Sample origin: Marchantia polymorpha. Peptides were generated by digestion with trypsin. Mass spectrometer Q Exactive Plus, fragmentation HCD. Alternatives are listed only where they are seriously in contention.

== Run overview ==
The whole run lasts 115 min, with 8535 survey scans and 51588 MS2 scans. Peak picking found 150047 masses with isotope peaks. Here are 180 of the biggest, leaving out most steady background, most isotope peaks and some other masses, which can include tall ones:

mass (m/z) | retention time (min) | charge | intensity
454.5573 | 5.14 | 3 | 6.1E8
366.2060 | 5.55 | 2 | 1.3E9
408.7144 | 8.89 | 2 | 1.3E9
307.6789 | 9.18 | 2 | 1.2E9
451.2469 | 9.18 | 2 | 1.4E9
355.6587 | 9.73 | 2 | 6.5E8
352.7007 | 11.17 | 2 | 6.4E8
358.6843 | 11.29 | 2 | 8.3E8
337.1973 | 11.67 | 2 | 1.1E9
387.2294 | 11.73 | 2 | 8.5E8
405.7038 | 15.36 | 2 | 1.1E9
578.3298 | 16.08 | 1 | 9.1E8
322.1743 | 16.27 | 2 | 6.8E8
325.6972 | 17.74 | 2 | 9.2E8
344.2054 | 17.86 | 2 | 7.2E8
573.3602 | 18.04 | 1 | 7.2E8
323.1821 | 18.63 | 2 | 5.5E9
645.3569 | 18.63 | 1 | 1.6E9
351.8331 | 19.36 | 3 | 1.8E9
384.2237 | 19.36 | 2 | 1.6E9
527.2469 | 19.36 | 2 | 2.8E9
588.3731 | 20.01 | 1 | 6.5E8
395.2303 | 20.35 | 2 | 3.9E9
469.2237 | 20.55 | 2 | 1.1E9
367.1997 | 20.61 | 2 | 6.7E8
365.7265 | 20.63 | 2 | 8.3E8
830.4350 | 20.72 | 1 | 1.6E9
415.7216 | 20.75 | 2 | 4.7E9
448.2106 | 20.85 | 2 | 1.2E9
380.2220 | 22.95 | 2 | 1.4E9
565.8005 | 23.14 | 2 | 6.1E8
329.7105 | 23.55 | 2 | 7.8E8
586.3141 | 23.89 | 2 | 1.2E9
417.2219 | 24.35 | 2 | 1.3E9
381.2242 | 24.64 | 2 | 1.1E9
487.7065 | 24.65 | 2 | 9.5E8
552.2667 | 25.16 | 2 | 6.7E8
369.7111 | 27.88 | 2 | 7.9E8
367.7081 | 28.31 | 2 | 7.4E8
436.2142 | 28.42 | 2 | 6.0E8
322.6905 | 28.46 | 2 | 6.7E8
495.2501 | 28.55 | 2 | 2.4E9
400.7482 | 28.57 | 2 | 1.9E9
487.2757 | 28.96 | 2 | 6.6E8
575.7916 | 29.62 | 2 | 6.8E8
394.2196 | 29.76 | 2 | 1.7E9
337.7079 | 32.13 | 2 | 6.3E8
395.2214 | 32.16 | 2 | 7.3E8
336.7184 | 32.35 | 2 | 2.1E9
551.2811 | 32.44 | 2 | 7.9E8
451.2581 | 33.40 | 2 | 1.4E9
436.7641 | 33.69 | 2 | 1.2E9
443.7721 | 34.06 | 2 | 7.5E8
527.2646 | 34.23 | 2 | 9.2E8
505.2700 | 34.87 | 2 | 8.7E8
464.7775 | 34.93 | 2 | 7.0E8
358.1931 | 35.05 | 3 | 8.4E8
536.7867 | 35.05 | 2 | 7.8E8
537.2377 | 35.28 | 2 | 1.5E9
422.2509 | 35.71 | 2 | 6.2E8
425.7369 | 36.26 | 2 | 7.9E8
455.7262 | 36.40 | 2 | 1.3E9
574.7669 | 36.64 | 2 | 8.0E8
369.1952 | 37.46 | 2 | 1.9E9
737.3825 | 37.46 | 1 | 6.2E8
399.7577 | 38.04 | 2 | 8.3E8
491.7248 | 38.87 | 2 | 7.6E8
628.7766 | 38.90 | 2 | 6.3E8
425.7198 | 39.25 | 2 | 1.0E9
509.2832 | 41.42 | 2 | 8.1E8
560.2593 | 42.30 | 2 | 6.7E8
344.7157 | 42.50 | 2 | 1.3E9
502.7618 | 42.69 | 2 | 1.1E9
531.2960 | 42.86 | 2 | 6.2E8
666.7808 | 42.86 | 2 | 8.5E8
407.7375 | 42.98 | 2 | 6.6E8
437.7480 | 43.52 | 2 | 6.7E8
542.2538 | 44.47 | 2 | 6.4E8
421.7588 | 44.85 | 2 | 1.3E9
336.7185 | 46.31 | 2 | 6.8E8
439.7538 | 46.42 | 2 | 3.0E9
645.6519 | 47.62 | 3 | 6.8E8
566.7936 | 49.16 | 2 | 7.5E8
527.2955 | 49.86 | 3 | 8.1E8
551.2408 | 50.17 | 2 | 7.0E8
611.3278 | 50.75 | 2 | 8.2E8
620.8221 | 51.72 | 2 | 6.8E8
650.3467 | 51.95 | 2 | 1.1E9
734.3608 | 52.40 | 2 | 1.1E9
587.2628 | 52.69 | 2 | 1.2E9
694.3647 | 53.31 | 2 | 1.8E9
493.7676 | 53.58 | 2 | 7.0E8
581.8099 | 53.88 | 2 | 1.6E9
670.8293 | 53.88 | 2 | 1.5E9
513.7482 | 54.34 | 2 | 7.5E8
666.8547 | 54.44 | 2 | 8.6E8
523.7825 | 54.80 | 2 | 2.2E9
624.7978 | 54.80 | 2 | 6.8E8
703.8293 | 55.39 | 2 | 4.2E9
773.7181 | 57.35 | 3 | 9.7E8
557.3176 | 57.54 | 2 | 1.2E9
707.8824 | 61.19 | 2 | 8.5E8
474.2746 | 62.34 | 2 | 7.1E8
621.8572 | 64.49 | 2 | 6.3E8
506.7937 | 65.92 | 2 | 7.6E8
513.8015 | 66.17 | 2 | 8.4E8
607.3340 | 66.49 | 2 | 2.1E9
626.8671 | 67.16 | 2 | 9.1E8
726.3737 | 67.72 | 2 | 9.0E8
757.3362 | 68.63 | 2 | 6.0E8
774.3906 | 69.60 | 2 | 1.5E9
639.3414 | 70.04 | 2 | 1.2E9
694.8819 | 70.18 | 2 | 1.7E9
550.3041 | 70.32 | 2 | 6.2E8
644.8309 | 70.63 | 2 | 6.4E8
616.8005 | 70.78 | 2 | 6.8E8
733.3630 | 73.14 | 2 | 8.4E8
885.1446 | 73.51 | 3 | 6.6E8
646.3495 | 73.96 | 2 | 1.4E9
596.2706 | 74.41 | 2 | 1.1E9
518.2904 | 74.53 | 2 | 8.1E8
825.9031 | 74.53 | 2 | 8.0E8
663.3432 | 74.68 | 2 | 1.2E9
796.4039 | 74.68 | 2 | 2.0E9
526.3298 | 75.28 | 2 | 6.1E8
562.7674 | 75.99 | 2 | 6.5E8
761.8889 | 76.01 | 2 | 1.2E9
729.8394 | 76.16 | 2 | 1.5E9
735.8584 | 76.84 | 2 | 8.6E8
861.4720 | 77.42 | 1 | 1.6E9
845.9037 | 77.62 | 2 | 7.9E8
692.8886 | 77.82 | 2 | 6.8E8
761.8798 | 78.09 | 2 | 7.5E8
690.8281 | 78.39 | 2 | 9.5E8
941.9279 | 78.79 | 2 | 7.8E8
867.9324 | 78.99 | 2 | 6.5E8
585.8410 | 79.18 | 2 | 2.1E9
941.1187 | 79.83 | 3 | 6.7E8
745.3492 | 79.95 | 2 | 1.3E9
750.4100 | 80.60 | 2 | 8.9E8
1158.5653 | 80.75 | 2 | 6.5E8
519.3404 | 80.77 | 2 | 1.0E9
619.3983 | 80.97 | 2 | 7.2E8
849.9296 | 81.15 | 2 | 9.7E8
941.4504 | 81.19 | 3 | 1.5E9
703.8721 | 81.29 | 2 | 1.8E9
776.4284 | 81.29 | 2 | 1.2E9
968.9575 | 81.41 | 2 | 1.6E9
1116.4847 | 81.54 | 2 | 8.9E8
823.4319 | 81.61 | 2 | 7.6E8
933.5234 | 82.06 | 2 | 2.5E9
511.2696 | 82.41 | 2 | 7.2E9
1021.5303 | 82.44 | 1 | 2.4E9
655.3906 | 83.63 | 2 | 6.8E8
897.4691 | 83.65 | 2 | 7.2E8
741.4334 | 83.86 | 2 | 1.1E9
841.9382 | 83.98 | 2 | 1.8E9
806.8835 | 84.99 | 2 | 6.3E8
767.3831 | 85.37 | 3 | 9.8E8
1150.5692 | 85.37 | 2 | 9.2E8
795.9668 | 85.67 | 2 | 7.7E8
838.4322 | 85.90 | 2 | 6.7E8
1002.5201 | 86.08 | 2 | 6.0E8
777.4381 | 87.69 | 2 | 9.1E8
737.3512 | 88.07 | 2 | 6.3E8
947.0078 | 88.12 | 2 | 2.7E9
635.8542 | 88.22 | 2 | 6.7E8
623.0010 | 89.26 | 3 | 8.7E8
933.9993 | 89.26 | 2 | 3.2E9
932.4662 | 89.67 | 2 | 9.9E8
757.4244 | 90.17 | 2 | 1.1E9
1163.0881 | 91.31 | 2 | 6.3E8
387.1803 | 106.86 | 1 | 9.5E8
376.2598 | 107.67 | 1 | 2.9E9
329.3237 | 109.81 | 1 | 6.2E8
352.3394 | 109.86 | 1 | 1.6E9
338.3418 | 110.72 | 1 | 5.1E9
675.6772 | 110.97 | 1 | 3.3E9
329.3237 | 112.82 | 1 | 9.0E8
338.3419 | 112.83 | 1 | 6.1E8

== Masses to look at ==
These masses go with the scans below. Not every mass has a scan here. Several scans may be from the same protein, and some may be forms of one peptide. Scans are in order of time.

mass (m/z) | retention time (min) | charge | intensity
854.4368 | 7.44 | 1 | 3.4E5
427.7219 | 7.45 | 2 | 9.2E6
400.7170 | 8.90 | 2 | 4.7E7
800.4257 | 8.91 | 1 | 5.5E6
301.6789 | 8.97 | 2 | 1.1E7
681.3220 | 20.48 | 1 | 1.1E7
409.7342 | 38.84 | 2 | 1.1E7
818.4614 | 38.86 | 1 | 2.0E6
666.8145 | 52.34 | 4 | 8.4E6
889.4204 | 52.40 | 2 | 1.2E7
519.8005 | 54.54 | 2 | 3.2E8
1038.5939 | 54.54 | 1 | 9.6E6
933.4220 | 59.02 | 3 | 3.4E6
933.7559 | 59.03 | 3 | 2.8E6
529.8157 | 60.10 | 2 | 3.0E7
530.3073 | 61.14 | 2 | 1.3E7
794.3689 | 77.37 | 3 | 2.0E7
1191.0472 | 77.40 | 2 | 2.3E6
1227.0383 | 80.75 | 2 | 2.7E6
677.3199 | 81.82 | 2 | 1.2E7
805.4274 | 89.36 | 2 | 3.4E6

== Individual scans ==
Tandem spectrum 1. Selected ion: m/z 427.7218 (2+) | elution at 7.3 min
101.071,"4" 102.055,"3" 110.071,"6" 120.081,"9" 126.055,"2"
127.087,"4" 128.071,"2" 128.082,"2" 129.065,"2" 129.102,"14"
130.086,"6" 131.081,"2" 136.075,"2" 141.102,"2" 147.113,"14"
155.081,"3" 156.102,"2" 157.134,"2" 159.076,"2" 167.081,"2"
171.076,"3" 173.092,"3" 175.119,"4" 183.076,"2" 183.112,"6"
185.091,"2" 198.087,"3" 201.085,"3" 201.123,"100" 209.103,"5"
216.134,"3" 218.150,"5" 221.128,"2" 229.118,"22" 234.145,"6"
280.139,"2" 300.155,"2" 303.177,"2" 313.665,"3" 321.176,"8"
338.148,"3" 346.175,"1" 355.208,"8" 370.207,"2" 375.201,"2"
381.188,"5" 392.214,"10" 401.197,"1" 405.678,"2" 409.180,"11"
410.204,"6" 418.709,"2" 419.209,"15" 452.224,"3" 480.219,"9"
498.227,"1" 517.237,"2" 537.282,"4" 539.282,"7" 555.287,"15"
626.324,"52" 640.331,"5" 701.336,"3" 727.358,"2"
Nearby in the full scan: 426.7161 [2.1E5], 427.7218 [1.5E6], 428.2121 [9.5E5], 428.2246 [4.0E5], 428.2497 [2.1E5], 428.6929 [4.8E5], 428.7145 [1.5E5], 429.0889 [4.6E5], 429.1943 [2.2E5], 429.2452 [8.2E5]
Proposed sequence: DLAEAHAK - 0.98
From: Uncharacterized protein (AXG93_2852s1330, A0A176WKM4)
Ion assignments:
a2	201.123
y6	626.324
b2	229.118
precursor-NH3 2+	419.209
y5	555.287
y1-H2O	129.102
y1	147.113
int. AEAH	409.180
y3	355.208
imm H	110.071
y1-NH3	130.086
int. AH	209.103
y2	218.150
y5-H2O	537.282
int. EAH	338.148
imm E	102.055
y6 2+	313.665
int. AE	201.085
int. AE-CO	173.092
int. AHA	280.139
y7 2+	370.207
b3	300.155
int. AE-H2O	183.076

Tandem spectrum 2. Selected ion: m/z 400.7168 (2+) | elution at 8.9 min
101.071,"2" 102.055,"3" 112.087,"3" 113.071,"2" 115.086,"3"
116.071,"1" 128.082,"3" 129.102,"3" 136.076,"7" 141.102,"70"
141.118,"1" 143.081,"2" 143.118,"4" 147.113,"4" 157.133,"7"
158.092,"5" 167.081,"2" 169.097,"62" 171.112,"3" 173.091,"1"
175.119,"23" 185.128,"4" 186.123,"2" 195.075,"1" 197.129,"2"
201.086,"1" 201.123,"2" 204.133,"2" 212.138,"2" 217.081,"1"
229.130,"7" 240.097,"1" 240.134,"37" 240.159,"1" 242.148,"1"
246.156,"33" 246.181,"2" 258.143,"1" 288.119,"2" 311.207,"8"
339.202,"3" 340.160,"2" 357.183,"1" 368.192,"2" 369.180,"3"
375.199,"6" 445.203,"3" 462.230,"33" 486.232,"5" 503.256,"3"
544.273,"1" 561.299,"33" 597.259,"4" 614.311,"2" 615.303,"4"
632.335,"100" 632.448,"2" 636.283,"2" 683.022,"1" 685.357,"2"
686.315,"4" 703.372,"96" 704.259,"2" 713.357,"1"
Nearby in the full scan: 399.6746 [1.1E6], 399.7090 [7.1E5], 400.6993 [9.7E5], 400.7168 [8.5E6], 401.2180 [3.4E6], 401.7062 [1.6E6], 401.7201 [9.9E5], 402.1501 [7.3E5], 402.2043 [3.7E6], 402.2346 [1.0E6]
Proposed sequence: PAAVSEAR - 0.99
From: Uncharacterized protein (AXG93_2852s1330, A0A176WKM4)
Ion assignments:
y6	632.335
y7	703.372
a2	141.102
b2	169.097
b3	240.134
y5	561.299
y4	462.230
y2	246.156
y1	175.119
a4	311.207
y2-NH3	229.130
y3	375.199
y1-NH3	158.092
y6-NH3	615.303
int. AV-CO	143.118
int. AV	171.112
b4	339.202
y4-NH3	445.203
imm R-NH3	112.087
imm E	102.055
int. AA-CO	115.086
int. AA	143.081
y7-H2O	685.357
int. SEA	288.119
a3	212.138
int. SE	217.081
int. AAV	242.148
y5-NH3	544.273
int. AVS	258.143
int. EA-CO	173.091
int. EA	201.086

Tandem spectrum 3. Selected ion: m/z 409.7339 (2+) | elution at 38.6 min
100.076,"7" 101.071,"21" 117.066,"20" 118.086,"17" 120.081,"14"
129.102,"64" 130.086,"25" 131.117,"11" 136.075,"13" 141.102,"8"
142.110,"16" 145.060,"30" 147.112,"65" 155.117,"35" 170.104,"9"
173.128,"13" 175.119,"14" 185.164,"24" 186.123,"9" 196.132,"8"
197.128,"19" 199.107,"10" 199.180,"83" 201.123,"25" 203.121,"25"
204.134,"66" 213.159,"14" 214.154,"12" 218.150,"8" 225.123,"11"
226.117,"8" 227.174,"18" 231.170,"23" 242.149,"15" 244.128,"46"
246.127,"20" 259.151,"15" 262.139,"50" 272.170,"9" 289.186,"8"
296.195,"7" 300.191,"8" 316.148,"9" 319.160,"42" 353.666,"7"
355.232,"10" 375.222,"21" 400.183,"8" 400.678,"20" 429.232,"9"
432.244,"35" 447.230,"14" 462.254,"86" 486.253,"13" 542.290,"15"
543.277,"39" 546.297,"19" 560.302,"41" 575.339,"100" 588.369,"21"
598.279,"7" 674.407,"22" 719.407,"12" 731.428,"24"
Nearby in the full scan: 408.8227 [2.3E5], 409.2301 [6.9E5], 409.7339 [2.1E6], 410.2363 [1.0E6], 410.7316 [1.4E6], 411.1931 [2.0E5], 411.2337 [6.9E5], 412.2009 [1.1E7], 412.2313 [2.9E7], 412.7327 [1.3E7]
Proposed sequence: SGVISLDK - 0.99
From: Uncharacterized protein (AXG93_2852s1330, A0A176WKM4)
Ion assignments:
y5	575.339
y4	462.254
y1	147.112
y1-H2O	129.102
y2	262.139
b3	244.128
b2	145.060
y1-NH3	130.086
y7	731.428
y6	674.407
y3	375.222
a2	117.066
int. ISLD	429.232
int. SLD	316.148
int. VIS	300.191
b3-H2O	226.117

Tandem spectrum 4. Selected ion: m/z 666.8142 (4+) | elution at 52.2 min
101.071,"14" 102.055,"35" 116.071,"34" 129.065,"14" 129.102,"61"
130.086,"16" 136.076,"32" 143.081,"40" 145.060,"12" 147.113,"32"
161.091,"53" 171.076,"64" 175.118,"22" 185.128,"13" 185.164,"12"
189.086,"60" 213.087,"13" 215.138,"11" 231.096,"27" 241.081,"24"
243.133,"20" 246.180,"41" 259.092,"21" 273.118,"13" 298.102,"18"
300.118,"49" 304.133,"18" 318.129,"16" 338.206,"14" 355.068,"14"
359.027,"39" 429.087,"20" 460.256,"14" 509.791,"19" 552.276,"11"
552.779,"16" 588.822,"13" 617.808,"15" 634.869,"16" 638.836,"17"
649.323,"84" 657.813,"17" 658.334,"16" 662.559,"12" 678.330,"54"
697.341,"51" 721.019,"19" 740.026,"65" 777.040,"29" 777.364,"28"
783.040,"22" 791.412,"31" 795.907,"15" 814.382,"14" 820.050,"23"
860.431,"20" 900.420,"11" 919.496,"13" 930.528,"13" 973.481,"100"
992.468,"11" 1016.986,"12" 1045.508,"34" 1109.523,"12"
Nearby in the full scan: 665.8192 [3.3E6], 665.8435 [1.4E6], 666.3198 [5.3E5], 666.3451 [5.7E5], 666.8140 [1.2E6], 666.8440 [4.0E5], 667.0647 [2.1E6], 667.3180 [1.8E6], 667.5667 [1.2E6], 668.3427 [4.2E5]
Proposed sequence: STEEGAGSPEEAKDEEVKLSSEEVK - 0.99
From: Uncharacterized protein (AXG93_2852s1330, A0A176WKM4)
Ion assignments:
y17 2+	973.481
y17 3+	649.323
y21 3+	740.026
b2-H2O	171.076
y1-H2O	129.102
b2	189.086
y6	678.330
a2	161.091
y19 3+	697.341
b3-H2O	300.118
y2	246.180
imm E	102.055
y19 2+	1045.508
y1	147.113
y7	791.412
int. TE	231.096
int. EE-H2O	241.081
y22 3+	783.040
int. EE	259.092
y15 2+	860.431
y9 2+	509.791
y20 3+	721.019
y11 2+	638.836
b3	318.129
y1-NH3	130.086
y14 2+	795.907
int. GA-CO	101.071
int. GA	129.065
y8 2+	460.256
int. GAGS	273.118
int. TE-H2O	213.087
precursor-NH3 4+	662.559
int. GS	145.060

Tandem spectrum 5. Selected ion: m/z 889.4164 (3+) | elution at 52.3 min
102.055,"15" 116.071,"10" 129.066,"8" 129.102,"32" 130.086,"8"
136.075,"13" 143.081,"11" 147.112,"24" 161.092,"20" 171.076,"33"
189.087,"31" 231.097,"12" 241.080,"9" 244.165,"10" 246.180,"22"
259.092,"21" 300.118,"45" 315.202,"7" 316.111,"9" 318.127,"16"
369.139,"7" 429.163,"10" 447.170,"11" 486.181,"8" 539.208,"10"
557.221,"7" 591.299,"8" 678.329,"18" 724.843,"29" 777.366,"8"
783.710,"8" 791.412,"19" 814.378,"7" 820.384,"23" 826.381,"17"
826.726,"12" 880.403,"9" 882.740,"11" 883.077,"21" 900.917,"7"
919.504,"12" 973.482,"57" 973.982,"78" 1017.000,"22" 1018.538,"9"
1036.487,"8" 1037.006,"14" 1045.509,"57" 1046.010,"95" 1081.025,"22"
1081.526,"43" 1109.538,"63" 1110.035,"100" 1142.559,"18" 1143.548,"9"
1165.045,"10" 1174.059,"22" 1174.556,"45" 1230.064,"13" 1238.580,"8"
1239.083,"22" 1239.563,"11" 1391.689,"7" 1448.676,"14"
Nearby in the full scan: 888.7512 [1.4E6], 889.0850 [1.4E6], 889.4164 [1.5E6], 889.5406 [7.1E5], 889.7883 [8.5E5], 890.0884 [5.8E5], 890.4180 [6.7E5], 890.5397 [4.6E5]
Proposed sequence: STEEGAGSPEEAKDEEVKLSSEEVK isolated at M+2 - 0.99
From: Uncharacterized protein (AXG93_2852s1330, A0A176WKM4)
Ion assignments:
y21 2+ isotope	1110.035
y19 2+ isotope	1046.010
y17 2+ isotope	973.982
y21 2+	1109.538
y17 2+	973.482
y19 2+	1045.509
y22 2+ isotope	1174.556
b3-H2O	300.118
y20 2+ isotope	1081.526
b2-H2O	171.076
y1-H2O	129.102
b2	189.087
y1	147.112
y18 2+	1017.000
y22 2+	1174.059
y23 2+ isotope	1239.083
y20 2+	1081.025
y2	246.180
precursor-NH3 3+	883.077
int. EE	259.092
a2	161.092
y7	791.412
y6	678.329
b3	318.127
imm E	102.055
y23-NH3 2+	1230.064
int. TE	231.097
y8	919.504
b4	447.170
precursor-H2O 3+	882.740
y22-H2O 2+	1165.045
b4-H2O	429.163
int. EE-H2O	241.080
int. EEG	316.111
y23 2+	1238.580
b5-H2O	486.181
y5	591.299
int. GA	129.066
y1-NH3	130.086
b6-H2O	557.221
y12	1391.689

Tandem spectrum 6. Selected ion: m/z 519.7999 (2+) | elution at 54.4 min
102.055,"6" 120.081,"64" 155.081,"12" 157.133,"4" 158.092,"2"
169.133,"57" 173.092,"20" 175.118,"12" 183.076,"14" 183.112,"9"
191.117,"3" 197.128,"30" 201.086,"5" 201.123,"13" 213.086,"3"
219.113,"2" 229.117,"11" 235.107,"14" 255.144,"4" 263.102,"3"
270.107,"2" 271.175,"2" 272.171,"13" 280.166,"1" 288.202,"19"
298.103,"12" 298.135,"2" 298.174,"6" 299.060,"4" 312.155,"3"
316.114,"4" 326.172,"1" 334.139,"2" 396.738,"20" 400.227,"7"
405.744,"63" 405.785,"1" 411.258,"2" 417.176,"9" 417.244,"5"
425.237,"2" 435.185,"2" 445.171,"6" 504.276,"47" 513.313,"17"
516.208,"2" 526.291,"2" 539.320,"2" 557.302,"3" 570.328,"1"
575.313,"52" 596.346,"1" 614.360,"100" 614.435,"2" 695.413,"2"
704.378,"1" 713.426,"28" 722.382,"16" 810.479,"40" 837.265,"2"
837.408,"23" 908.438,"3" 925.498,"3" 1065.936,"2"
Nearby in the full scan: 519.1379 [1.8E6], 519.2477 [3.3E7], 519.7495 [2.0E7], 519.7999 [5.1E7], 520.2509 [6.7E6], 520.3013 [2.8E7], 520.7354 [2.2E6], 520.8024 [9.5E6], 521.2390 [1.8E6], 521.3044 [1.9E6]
Proposed sequence: LDPVTLQPR - 0.99
From: glucose-6-phosphate 1-epimerase (Mp_6g19520, A0AAF6BTU5)
Ion assignments:
y5	614.360
y7 2+	405.744
int. PV-CO	169.133
y7	810.479
int. PV	197.128
y6	713.426
y7-H2O 2+	396.738
y4	513.313
y2	272.171
a2	201.123
y1	175.118
b2	229.117
y3	400.227
a3	298.174
y2-NH3	255.144
int. DPV	312.155
int. DP	213.086
y8	925.498
int. PVTLQ	539.320
b5	526.291
y1-NH3	158.092
int. PVTL	411.258
y6-H2O	695.413
b4	425.237
y5-H2O	596.346
b3	326.172
Probable second peptide in the scan: EADFASELR (2+, m/z 519.25): b2 201.086, y2 288.202, b3 316.114, y3 417.244, y4 504.276, y5 575.313, y6 722.382, y7 837.408, y8 908.438

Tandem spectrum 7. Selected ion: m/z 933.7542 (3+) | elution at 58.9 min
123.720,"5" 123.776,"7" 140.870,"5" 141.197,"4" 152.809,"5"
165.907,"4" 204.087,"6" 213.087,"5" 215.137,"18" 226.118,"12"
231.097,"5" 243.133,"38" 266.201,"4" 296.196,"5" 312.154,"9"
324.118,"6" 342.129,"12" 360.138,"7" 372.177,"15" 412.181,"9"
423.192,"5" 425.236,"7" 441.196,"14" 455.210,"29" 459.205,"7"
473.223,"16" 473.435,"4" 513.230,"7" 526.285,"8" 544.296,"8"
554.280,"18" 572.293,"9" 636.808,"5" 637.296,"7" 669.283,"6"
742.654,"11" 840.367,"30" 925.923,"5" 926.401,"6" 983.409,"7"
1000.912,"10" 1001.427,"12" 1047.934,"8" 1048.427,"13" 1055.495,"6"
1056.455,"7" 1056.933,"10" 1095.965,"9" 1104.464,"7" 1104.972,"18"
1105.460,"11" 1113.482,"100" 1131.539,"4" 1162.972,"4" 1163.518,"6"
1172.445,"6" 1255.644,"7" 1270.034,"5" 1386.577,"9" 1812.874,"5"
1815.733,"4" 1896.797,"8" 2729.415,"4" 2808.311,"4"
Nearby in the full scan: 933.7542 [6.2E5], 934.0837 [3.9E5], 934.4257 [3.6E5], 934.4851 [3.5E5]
Proposed sequence: IEETVPQGEGAEMNQESKPTEHDEL isolated at M+2 - 0.90
From: Uncharacterized protein (AXG93_2852s1330, A0A176WKM4)
Ion assignments:
y20 2+	1113.482
b2	243.133
y7	840.367
b4-H2O	455.210
a2	215.137
b5-H2O	554.280
y20-NH3 2+	1104.972
b4	473.223
b3	372.177
int. EET-H2O	342.129
int. PQ	226.118
y18 2+	1000.912
int. PQGE	412.181
b5	572.293
a5	544.296
int. EETV	459.205
y4	513.230
int. EET	360.138
y19-NH3 2+	1056.455
y20-H2O 2+	1104.464
y9	1055.495
int. ET-H2O	213.087
int. ET	231.097

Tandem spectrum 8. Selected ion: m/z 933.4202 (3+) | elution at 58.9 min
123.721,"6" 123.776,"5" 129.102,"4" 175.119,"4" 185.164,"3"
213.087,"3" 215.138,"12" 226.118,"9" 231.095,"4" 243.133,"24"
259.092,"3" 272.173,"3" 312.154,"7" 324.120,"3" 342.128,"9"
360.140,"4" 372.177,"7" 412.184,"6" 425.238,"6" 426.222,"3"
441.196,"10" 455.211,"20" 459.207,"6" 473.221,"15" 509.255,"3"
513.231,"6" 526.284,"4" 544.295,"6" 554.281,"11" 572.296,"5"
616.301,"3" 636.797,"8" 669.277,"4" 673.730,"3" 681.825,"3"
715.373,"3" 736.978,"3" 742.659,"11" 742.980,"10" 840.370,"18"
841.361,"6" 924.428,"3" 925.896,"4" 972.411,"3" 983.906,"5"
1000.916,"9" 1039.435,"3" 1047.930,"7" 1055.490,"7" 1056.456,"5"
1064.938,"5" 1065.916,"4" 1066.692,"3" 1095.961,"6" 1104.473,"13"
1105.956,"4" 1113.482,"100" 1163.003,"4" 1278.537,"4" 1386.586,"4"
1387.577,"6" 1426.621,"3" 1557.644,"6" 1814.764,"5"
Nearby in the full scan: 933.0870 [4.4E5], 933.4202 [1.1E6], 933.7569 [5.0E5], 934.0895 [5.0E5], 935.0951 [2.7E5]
Proposed sequence: IEETVPQGEGAEMNQESKPTEHDEL isolated at M+1 - 0.99
From: Uncharacterized protein (AXG93_2852s1330, A0A176WKM4)
Ion assignments:
y20 2+	1113.482
b2	243.133
b4-H2O	455.211
y7	840.370
b4	473.221
y20-H2O 2+	1104.473
a2	215.138
b5-H2O	554.281
int. EET-H2O	342.128
int. PQ	226.118
y18 2+	1000.916
y9	1055.490
b3	372.177
int. EETV	459.207
a5	544.295
y4	513.231
b5	572.296
y19 2+	1064.938
y16	1814.764
y19-NH3 2+	1056.456
int. ET	231.095
int. EET	360.140
y21 2+	1163.003
int. ET-H2O	213.087
y12	1426.621
int. EE	259.092
y17 2+	972.411

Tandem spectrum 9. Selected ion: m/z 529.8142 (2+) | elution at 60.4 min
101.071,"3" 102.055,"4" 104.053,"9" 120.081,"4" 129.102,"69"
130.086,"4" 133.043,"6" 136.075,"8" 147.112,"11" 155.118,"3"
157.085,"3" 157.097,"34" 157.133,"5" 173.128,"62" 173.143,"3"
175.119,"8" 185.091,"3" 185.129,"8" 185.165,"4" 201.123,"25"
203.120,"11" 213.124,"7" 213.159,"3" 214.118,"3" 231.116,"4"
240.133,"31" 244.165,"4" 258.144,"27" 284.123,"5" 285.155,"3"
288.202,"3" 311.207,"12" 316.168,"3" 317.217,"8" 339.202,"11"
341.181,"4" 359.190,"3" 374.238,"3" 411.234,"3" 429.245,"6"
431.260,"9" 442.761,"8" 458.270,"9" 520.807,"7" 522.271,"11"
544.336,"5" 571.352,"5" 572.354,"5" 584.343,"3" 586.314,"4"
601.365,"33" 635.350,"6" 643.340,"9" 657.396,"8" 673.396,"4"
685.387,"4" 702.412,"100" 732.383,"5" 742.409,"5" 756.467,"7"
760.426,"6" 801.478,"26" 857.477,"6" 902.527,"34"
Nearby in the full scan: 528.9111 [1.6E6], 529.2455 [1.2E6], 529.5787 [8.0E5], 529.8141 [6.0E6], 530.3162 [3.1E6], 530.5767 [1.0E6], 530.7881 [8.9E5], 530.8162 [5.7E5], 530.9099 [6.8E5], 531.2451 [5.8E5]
Proposed sequence: GVTVTGLNGLK - 0.99
From: glucose-6-phosphate 1-epimerase (Mp_6g19520, A0AAF6BTU5)
Ion assignments:
y7	702.412
a2	129.102
int. VT-CO	173.128
y9	902.527
b2	157.097
y6	601.365
b3-H2O	240.133
b3	258.144
y8	801.478
int. VT	201.123
y1	147.112
b4-H2O	339.202
y4	431.260
y9-H2O 2+	442.761
y3	317.217
precursor-H2O 2+	520.807
b8	742.409
y1-NH3	130.086
y7-NH3	685.387
int. TVTG	359.190
int. GLN	285.155
y6-NH3	584.343

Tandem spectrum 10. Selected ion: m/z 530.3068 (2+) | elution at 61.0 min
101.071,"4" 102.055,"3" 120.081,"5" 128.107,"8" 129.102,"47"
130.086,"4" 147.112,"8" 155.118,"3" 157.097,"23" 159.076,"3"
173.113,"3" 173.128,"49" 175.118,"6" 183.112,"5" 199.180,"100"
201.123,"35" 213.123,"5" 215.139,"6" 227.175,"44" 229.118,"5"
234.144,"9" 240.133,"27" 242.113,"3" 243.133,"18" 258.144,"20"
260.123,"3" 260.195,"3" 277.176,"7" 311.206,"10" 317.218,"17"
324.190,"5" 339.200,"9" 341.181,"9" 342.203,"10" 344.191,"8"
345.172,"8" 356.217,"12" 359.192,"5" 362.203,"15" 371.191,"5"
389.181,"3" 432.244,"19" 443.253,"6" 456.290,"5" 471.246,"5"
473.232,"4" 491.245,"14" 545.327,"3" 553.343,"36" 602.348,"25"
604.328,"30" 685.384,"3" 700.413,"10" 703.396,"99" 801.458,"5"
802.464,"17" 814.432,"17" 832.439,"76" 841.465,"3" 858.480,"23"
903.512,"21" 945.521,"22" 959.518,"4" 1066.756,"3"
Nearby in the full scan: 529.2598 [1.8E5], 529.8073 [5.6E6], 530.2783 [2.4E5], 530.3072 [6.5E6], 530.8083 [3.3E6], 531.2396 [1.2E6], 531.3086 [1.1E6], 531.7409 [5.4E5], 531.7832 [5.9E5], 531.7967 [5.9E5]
Against scan 9, the neutral mass is about 0.99 Da heavier. The peaks in common include that scan's b2, b3, y1 and y3. Moved by the same mass: scan 9's y4 to 432.244, y6 to 602.348, y7 to 703.396, y8 to 802.464, y9 to 903.512.
Proposed sequence: GVTVTGLN[Deamidated]GLK - 0.99
From: glucose-6-phosphate 1-epimerase (Mp_6g19520, A0AAF6BTU5)
Ion assignments:
y7	703.396
a2	129.102
b3-H2O	240.133
y6	602.348
b2	157.097
y9	903.512
b3	258.144
y4	432.244
y3	317.218
y8	802.464
b4-H2O	339.200
y1	147.112
y9-H2O 2+	443.253
int. TVTG	359.192
y1-NH3	130.086
y5	545.327
y7-H2O	685.384
y2	260.195

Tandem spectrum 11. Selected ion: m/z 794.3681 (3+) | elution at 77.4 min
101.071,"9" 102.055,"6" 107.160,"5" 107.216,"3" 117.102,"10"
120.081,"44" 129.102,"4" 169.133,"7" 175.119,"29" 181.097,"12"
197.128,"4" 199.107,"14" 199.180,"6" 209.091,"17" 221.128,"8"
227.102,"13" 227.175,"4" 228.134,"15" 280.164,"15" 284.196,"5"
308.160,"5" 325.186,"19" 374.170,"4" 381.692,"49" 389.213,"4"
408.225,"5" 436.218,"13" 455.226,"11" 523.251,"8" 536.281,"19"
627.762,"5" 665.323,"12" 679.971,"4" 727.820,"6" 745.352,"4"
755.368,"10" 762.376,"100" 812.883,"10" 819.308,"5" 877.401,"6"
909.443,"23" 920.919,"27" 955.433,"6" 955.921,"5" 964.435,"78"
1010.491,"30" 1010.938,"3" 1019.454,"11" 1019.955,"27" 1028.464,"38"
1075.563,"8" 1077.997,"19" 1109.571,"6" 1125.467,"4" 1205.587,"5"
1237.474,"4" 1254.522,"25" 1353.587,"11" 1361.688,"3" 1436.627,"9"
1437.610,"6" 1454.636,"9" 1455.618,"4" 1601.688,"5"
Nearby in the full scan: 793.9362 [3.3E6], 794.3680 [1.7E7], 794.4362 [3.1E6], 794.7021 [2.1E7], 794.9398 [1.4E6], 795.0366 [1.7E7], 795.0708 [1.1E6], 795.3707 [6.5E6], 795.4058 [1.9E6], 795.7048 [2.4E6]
Proposed sequence: EPVQSSEDRDEVTFPEFVDR - 0.99
From: glucose-6-phosphate 1-epimerase (Mp_6g19520, A0AAF6BTU5)
Ion assignments:
y6	762.376
y16 2+	964.435
y6 2+	381.692
imm F	120.081
b9	1028.464
y8	1010.491
y1	175.119
y17-NH3 2+	1019.955
y15 2+	920.919
b11-H2O	1254.522
y7	909.443
y18 2+	1077.997
y4	536.281
int. PVQ	325.186
b2-H2O	209.091
int. VQ	228.134
a2	199.107
b4-H2O	436.218
b2	227.102
y5	665.323
y7 2+	455.226
b12-H2O	1353.587
y17-H2O 2+	1019.454
y12 2+	755.368
y13 2+	812.883
b13-H2O	1454.636
imm Q	101.071
b5-H2O	523.251
int. PV-CO	169.133
b13-H2O 2+	727.820
y14 2+	877.401
a1	102.055
y16-H2O 2+	955.433
b3-H2O	308.160
y16-NH3 2+	955.921
b11-H2O 2+	627.762
y6-NH3	745.352
y3	389.213
int. FPE	374.170
b13-NH3	1455.618
int. PV	197.128

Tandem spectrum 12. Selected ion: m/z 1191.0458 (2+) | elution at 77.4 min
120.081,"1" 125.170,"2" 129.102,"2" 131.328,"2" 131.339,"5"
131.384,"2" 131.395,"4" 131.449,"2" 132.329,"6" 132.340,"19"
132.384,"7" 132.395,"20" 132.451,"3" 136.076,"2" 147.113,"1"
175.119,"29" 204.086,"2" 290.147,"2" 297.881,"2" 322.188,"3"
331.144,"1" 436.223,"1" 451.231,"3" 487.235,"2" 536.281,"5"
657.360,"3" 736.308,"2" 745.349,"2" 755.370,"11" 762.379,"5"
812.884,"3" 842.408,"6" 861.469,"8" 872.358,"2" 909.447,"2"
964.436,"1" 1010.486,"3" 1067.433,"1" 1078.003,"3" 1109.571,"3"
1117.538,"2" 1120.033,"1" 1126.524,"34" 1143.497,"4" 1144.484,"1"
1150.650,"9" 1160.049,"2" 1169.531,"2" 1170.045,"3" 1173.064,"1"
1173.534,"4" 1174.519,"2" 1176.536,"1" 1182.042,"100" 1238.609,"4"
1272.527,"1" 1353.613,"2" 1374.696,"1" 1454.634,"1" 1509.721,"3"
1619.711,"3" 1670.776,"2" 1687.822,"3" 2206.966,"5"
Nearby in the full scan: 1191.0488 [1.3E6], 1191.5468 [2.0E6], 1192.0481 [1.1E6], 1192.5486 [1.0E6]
Same neutral mass as scan 11, in a different charge state and at about the same time. Shared peaks include that scan's y4, y6, y7, y8, y12 2+, y13 2+, y16 2+ and y18 2+.
Proposed sequence: EPVQSSEDRDEVTFPEFVDR - 0.99
From: glucose-6-phosphate 1-epimerase (Mp_6g19520, A0AAF6BTU5)
Ion assignments:
precursor-H2O 2+	1182.042
y19 2+	1126.524
y1	175.119
y12 2+	755.370
b19	2206.966
y4	536.281
y6	762.379
y10	1238.609
b10	1143.497
b14	1619.711
y18 2+	1078.003
y8	1010.486
y12	1509.721
y13 2+	812.884
y9	1109.571
y2	290.147
b8	872.358
y7	909.447
y19-H2O 2+	1117.538
y11	1353.613
y6-NH3	745.349
b4-H2O	436.223
b11	1272.527
imm F	120.081
b13-H2O	1454.634
y16 2+	964.436

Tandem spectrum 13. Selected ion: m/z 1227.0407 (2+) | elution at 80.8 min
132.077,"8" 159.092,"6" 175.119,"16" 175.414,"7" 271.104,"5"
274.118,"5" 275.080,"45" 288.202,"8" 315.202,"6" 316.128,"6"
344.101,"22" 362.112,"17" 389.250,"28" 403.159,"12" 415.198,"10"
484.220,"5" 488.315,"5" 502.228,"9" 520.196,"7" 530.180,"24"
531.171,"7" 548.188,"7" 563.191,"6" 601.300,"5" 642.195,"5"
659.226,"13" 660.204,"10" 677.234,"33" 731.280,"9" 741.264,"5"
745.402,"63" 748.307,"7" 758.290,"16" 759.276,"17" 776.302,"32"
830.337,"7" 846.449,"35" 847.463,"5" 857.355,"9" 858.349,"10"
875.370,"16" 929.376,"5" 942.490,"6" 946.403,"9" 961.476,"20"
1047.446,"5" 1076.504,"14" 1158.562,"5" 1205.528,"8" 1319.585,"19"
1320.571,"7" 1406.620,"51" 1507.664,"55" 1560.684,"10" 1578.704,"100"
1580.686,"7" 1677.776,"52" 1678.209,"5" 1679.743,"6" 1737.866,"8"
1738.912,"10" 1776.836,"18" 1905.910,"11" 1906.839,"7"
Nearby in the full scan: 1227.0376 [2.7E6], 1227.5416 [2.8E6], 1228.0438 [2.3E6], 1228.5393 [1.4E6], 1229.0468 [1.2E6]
Proposed sequence: NC[Carbamidomethyl]SWEVVATSNEDDTPC[Carbamidomethyl]VTLR - 0.99
From: glucose-6-phosphate 1-epimerase (Mp_6g19520, A0AAF6BTU5)
Ion assignments:
y14	1578.704
y6	745.402
y13	1507.664
y15	1677.776
y12	1406.620
b2	275.080
y7	846.449
b5	677.234
b6	776.302
y3	389.250
b4-H2O	530.180
b3-H2O	344.101
y8	961.476
y11	1319.585
y16	1776.836
b6-NH3	759.276
b3	362.112
b6-H2O	758.290
b7	875.370
y1	175.119
y9	1076.504
b5-H2O	659.226
int. SWE	403.159
b5-NH3	660.204
int. WEV	415.198
b7-NH3	858.349
y14-H2O	1560.684
int. SWEV	502.228
b8	946.403
b7-H2O	857.355
y2	288.202
b4	548.188
a4	520.196
a6	748.307
int. C[Carbamidomethyl]SWE	563.191
imm W	159.092
int. WE	316.128
int. SW	274.118
y4	488.315
b8-NH3	929.376
b9	1047.446

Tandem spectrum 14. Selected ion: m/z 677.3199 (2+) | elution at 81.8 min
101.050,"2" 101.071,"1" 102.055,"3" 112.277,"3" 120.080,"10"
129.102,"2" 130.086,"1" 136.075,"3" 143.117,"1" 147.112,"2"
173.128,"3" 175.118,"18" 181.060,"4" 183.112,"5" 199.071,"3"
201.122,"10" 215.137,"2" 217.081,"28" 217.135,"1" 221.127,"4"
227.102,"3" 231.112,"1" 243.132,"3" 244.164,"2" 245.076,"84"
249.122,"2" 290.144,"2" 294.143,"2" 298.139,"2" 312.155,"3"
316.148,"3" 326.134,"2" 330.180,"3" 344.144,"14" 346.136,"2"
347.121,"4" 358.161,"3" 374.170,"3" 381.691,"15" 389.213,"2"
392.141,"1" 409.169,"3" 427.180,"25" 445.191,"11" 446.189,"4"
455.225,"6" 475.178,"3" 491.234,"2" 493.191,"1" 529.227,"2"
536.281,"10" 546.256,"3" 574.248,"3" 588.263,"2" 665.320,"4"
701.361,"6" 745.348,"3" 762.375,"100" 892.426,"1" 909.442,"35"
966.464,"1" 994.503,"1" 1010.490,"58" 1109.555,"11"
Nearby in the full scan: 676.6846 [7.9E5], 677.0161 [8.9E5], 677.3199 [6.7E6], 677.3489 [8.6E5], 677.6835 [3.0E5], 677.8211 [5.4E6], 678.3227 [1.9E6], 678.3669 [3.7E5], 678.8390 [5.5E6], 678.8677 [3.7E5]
Compared with scan 12, this peptide measures about 1027.45 Da lighter. Shared peaks include that scan's y1, y2, y4, y6, y7, y8 and y9. Shifted by that mass: that scan's b11 to 245.076 (b2 here).
Proposed sequence: DEVTFPEFVDR - 0.99
From: glucose-6-phosphate 1-epimerase (Mp_6g19520, A0AAF6BTU5)
Ion assignments:
y6	762.375
b2	245.076
y8	1010.490
y7	909.442
a2	217.081
b4-H2O	427.180
y1	175.118
y6 2+	381.691
b3	344.144
b4	445.191
y9	1109.555
y4	536.281
int. VT	201.122
imm F	120.080
y7 2+	455.225
int. VT-H2O	183.112
y5	665.320
int. TF-CO	221.127
imm E	102.055
int. VT-CO	173.128
a3	316.148
int. PE	227.102
y6-NH3	745.348
int. FPE	374.170
b5-H2O	574.248
int. TF	249.122
y3	389.213
y2	290.144
b3-H2O	326.134
int. PEFVD	588.263
int. TF-H2O	231.112

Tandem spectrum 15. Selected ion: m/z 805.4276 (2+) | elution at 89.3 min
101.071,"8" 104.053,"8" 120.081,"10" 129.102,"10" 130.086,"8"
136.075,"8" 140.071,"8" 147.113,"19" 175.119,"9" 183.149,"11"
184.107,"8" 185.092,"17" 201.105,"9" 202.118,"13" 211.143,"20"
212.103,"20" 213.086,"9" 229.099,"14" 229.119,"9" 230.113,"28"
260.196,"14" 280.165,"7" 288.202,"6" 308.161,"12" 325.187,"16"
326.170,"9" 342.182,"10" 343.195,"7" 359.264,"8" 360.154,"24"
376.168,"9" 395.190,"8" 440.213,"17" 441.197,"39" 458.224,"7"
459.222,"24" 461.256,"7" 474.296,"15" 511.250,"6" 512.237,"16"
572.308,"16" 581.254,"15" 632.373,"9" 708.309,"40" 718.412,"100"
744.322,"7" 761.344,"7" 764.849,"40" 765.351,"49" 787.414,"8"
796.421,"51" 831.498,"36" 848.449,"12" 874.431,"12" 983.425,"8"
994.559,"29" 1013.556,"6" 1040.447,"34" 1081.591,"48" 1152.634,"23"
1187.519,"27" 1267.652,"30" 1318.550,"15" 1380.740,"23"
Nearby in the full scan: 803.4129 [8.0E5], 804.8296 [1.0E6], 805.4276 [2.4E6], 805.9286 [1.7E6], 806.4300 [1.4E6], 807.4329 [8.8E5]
Proposed sequence: QTLDASYLPFDVIK - 0.99
From: Uncharacterized protein (AXG93_2852s1330, A0A176WKM4)
Ion assignments:
y6	718.412
precursor-H2O 2+	796.421
y9	1081.591
b4-NH3	441.197
y7	831.498
y11	1267.652
y8	994.559
b2	230.113
int. PFD	360.154
int. PFDV	459.222
y10	1152.634
y12	1380.740
b2-H2O	212.103
int. LP	211.143
y1	147.113
b4-H2O	440.213
b5-NH3	512.237
b3-H2O	325.187
int. PFDVI	572.308
y4	474.296
y2	260.196
a2	202.118
b8-H2O	874.431
int. LP-CO	183.149
imm F	120.081
y1-H2O	129.102
b3-NH3	326.170
int. LD	229.119
b2-NH3	213.086
y1-NH3	130.086
imm Y	136.075
a1	101.071
y3	359.264
b7-H2O	761.344
b4	458.224
b3	343.195
b5-H2O	511.250

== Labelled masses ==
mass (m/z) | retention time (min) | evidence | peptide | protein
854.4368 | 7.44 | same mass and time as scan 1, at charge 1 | DLAEAHAK | Uncharacterized protein (A0A176WKM4)
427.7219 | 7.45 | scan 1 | DLAEAHAK | Uncharacterized protein (A0A176WKM4)
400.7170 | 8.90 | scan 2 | PAAVSEAR | Uncharacterized protein (A0A176WKM4)
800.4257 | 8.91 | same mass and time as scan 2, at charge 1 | PAAVSEAR | Uncharacterized protein (A0A176WKM4)
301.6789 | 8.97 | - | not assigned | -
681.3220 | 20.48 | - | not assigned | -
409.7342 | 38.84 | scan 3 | SGVISLDK | Uncharacterized protein (A0A176WKM4)
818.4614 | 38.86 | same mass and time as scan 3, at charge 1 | SGVISLDK | Uncharacterized protein (A0A176WKM4)
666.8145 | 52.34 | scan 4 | STEEGAGSPEEAKDEEVKLSSEEVK | Uncharacterized protein (A0A176WKM4)
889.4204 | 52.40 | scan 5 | STEEGAGSPEEAKDEEVKLSSEEVK isolated at M+2 | Uncharacterized protein (A0A176WKM4)
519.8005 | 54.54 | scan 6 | LDPVTLQPR | glucose-6-phosphate 1-epimerase (A0AAF6BTU5)
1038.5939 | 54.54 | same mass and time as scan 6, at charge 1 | LDPVTLQPR | glucose-6-phosphate 1-epimerase (A0AAF6BTU5)
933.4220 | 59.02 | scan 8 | IEETVPQGEGAEMNQESKPTEHDEL isolated at M+1 | Uncharacterized protein (A0A176WKM4)
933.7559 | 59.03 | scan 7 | IEETVPQGEGAEMNQESKPTEHDEL isolated at M+2 | Uncharacterized protein (A0A176WKM4)
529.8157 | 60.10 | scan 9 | GVTVTGLNGLK | glucose-6-phosphate 1-epimerase (A0AAF6BTU5)
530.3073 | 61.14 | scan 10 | GVTVTGLN[Deamidated]GLK | glucose-6-phosphate 1-epimerase (A0AAF6BTU5)
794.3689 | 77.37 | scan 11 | EPVQSSEDRDEVTFPEFVDR | glucose-6-phosphate 1-epimerase (A0AAF6BTU5)
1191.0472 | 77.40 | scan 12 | EPVQSSEDRDEVTFPEFVDR | glucose-6-phosphate 1-epimerase (A0AAF6BTU5)
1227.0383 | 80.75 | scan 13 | NC[Carbamidomethyl]SWEVVATSNEDDTPC[Carbamidomethyl]VTLR | glucose-6-phosphate 1-epimerase (A0AAF6BTU5)
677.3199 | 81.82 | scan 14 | DEVTFPEFVDR | glucose-6-phosphate 1-epimerase (A0AAF6BTU5)
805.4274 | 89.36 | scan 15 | QTLDASYLPFDVIK | Uncharacterized protein (A0A176WKM4)

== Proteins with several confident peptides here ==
- Scans 1, 2, 3, 4, 5, 7, 8 and 15: 6 peptides of Uncharacterized protein (AXG93_2852s1330, A0A176WKM4). These scans cover residues 115-128, 160-167, 542-549, 579-603, 771-778 and 893-917 of its 917 residues.
- Scans 6, 9, 10, 11, 12, 13 and 14: 5 peptides of glucose-6-phosphate 1-epimerase (Mp_6g19520, A0AAF6BTU5). These scans cover residues 148-168, 226-236, 246-265 and 318-326 of its 340 residues.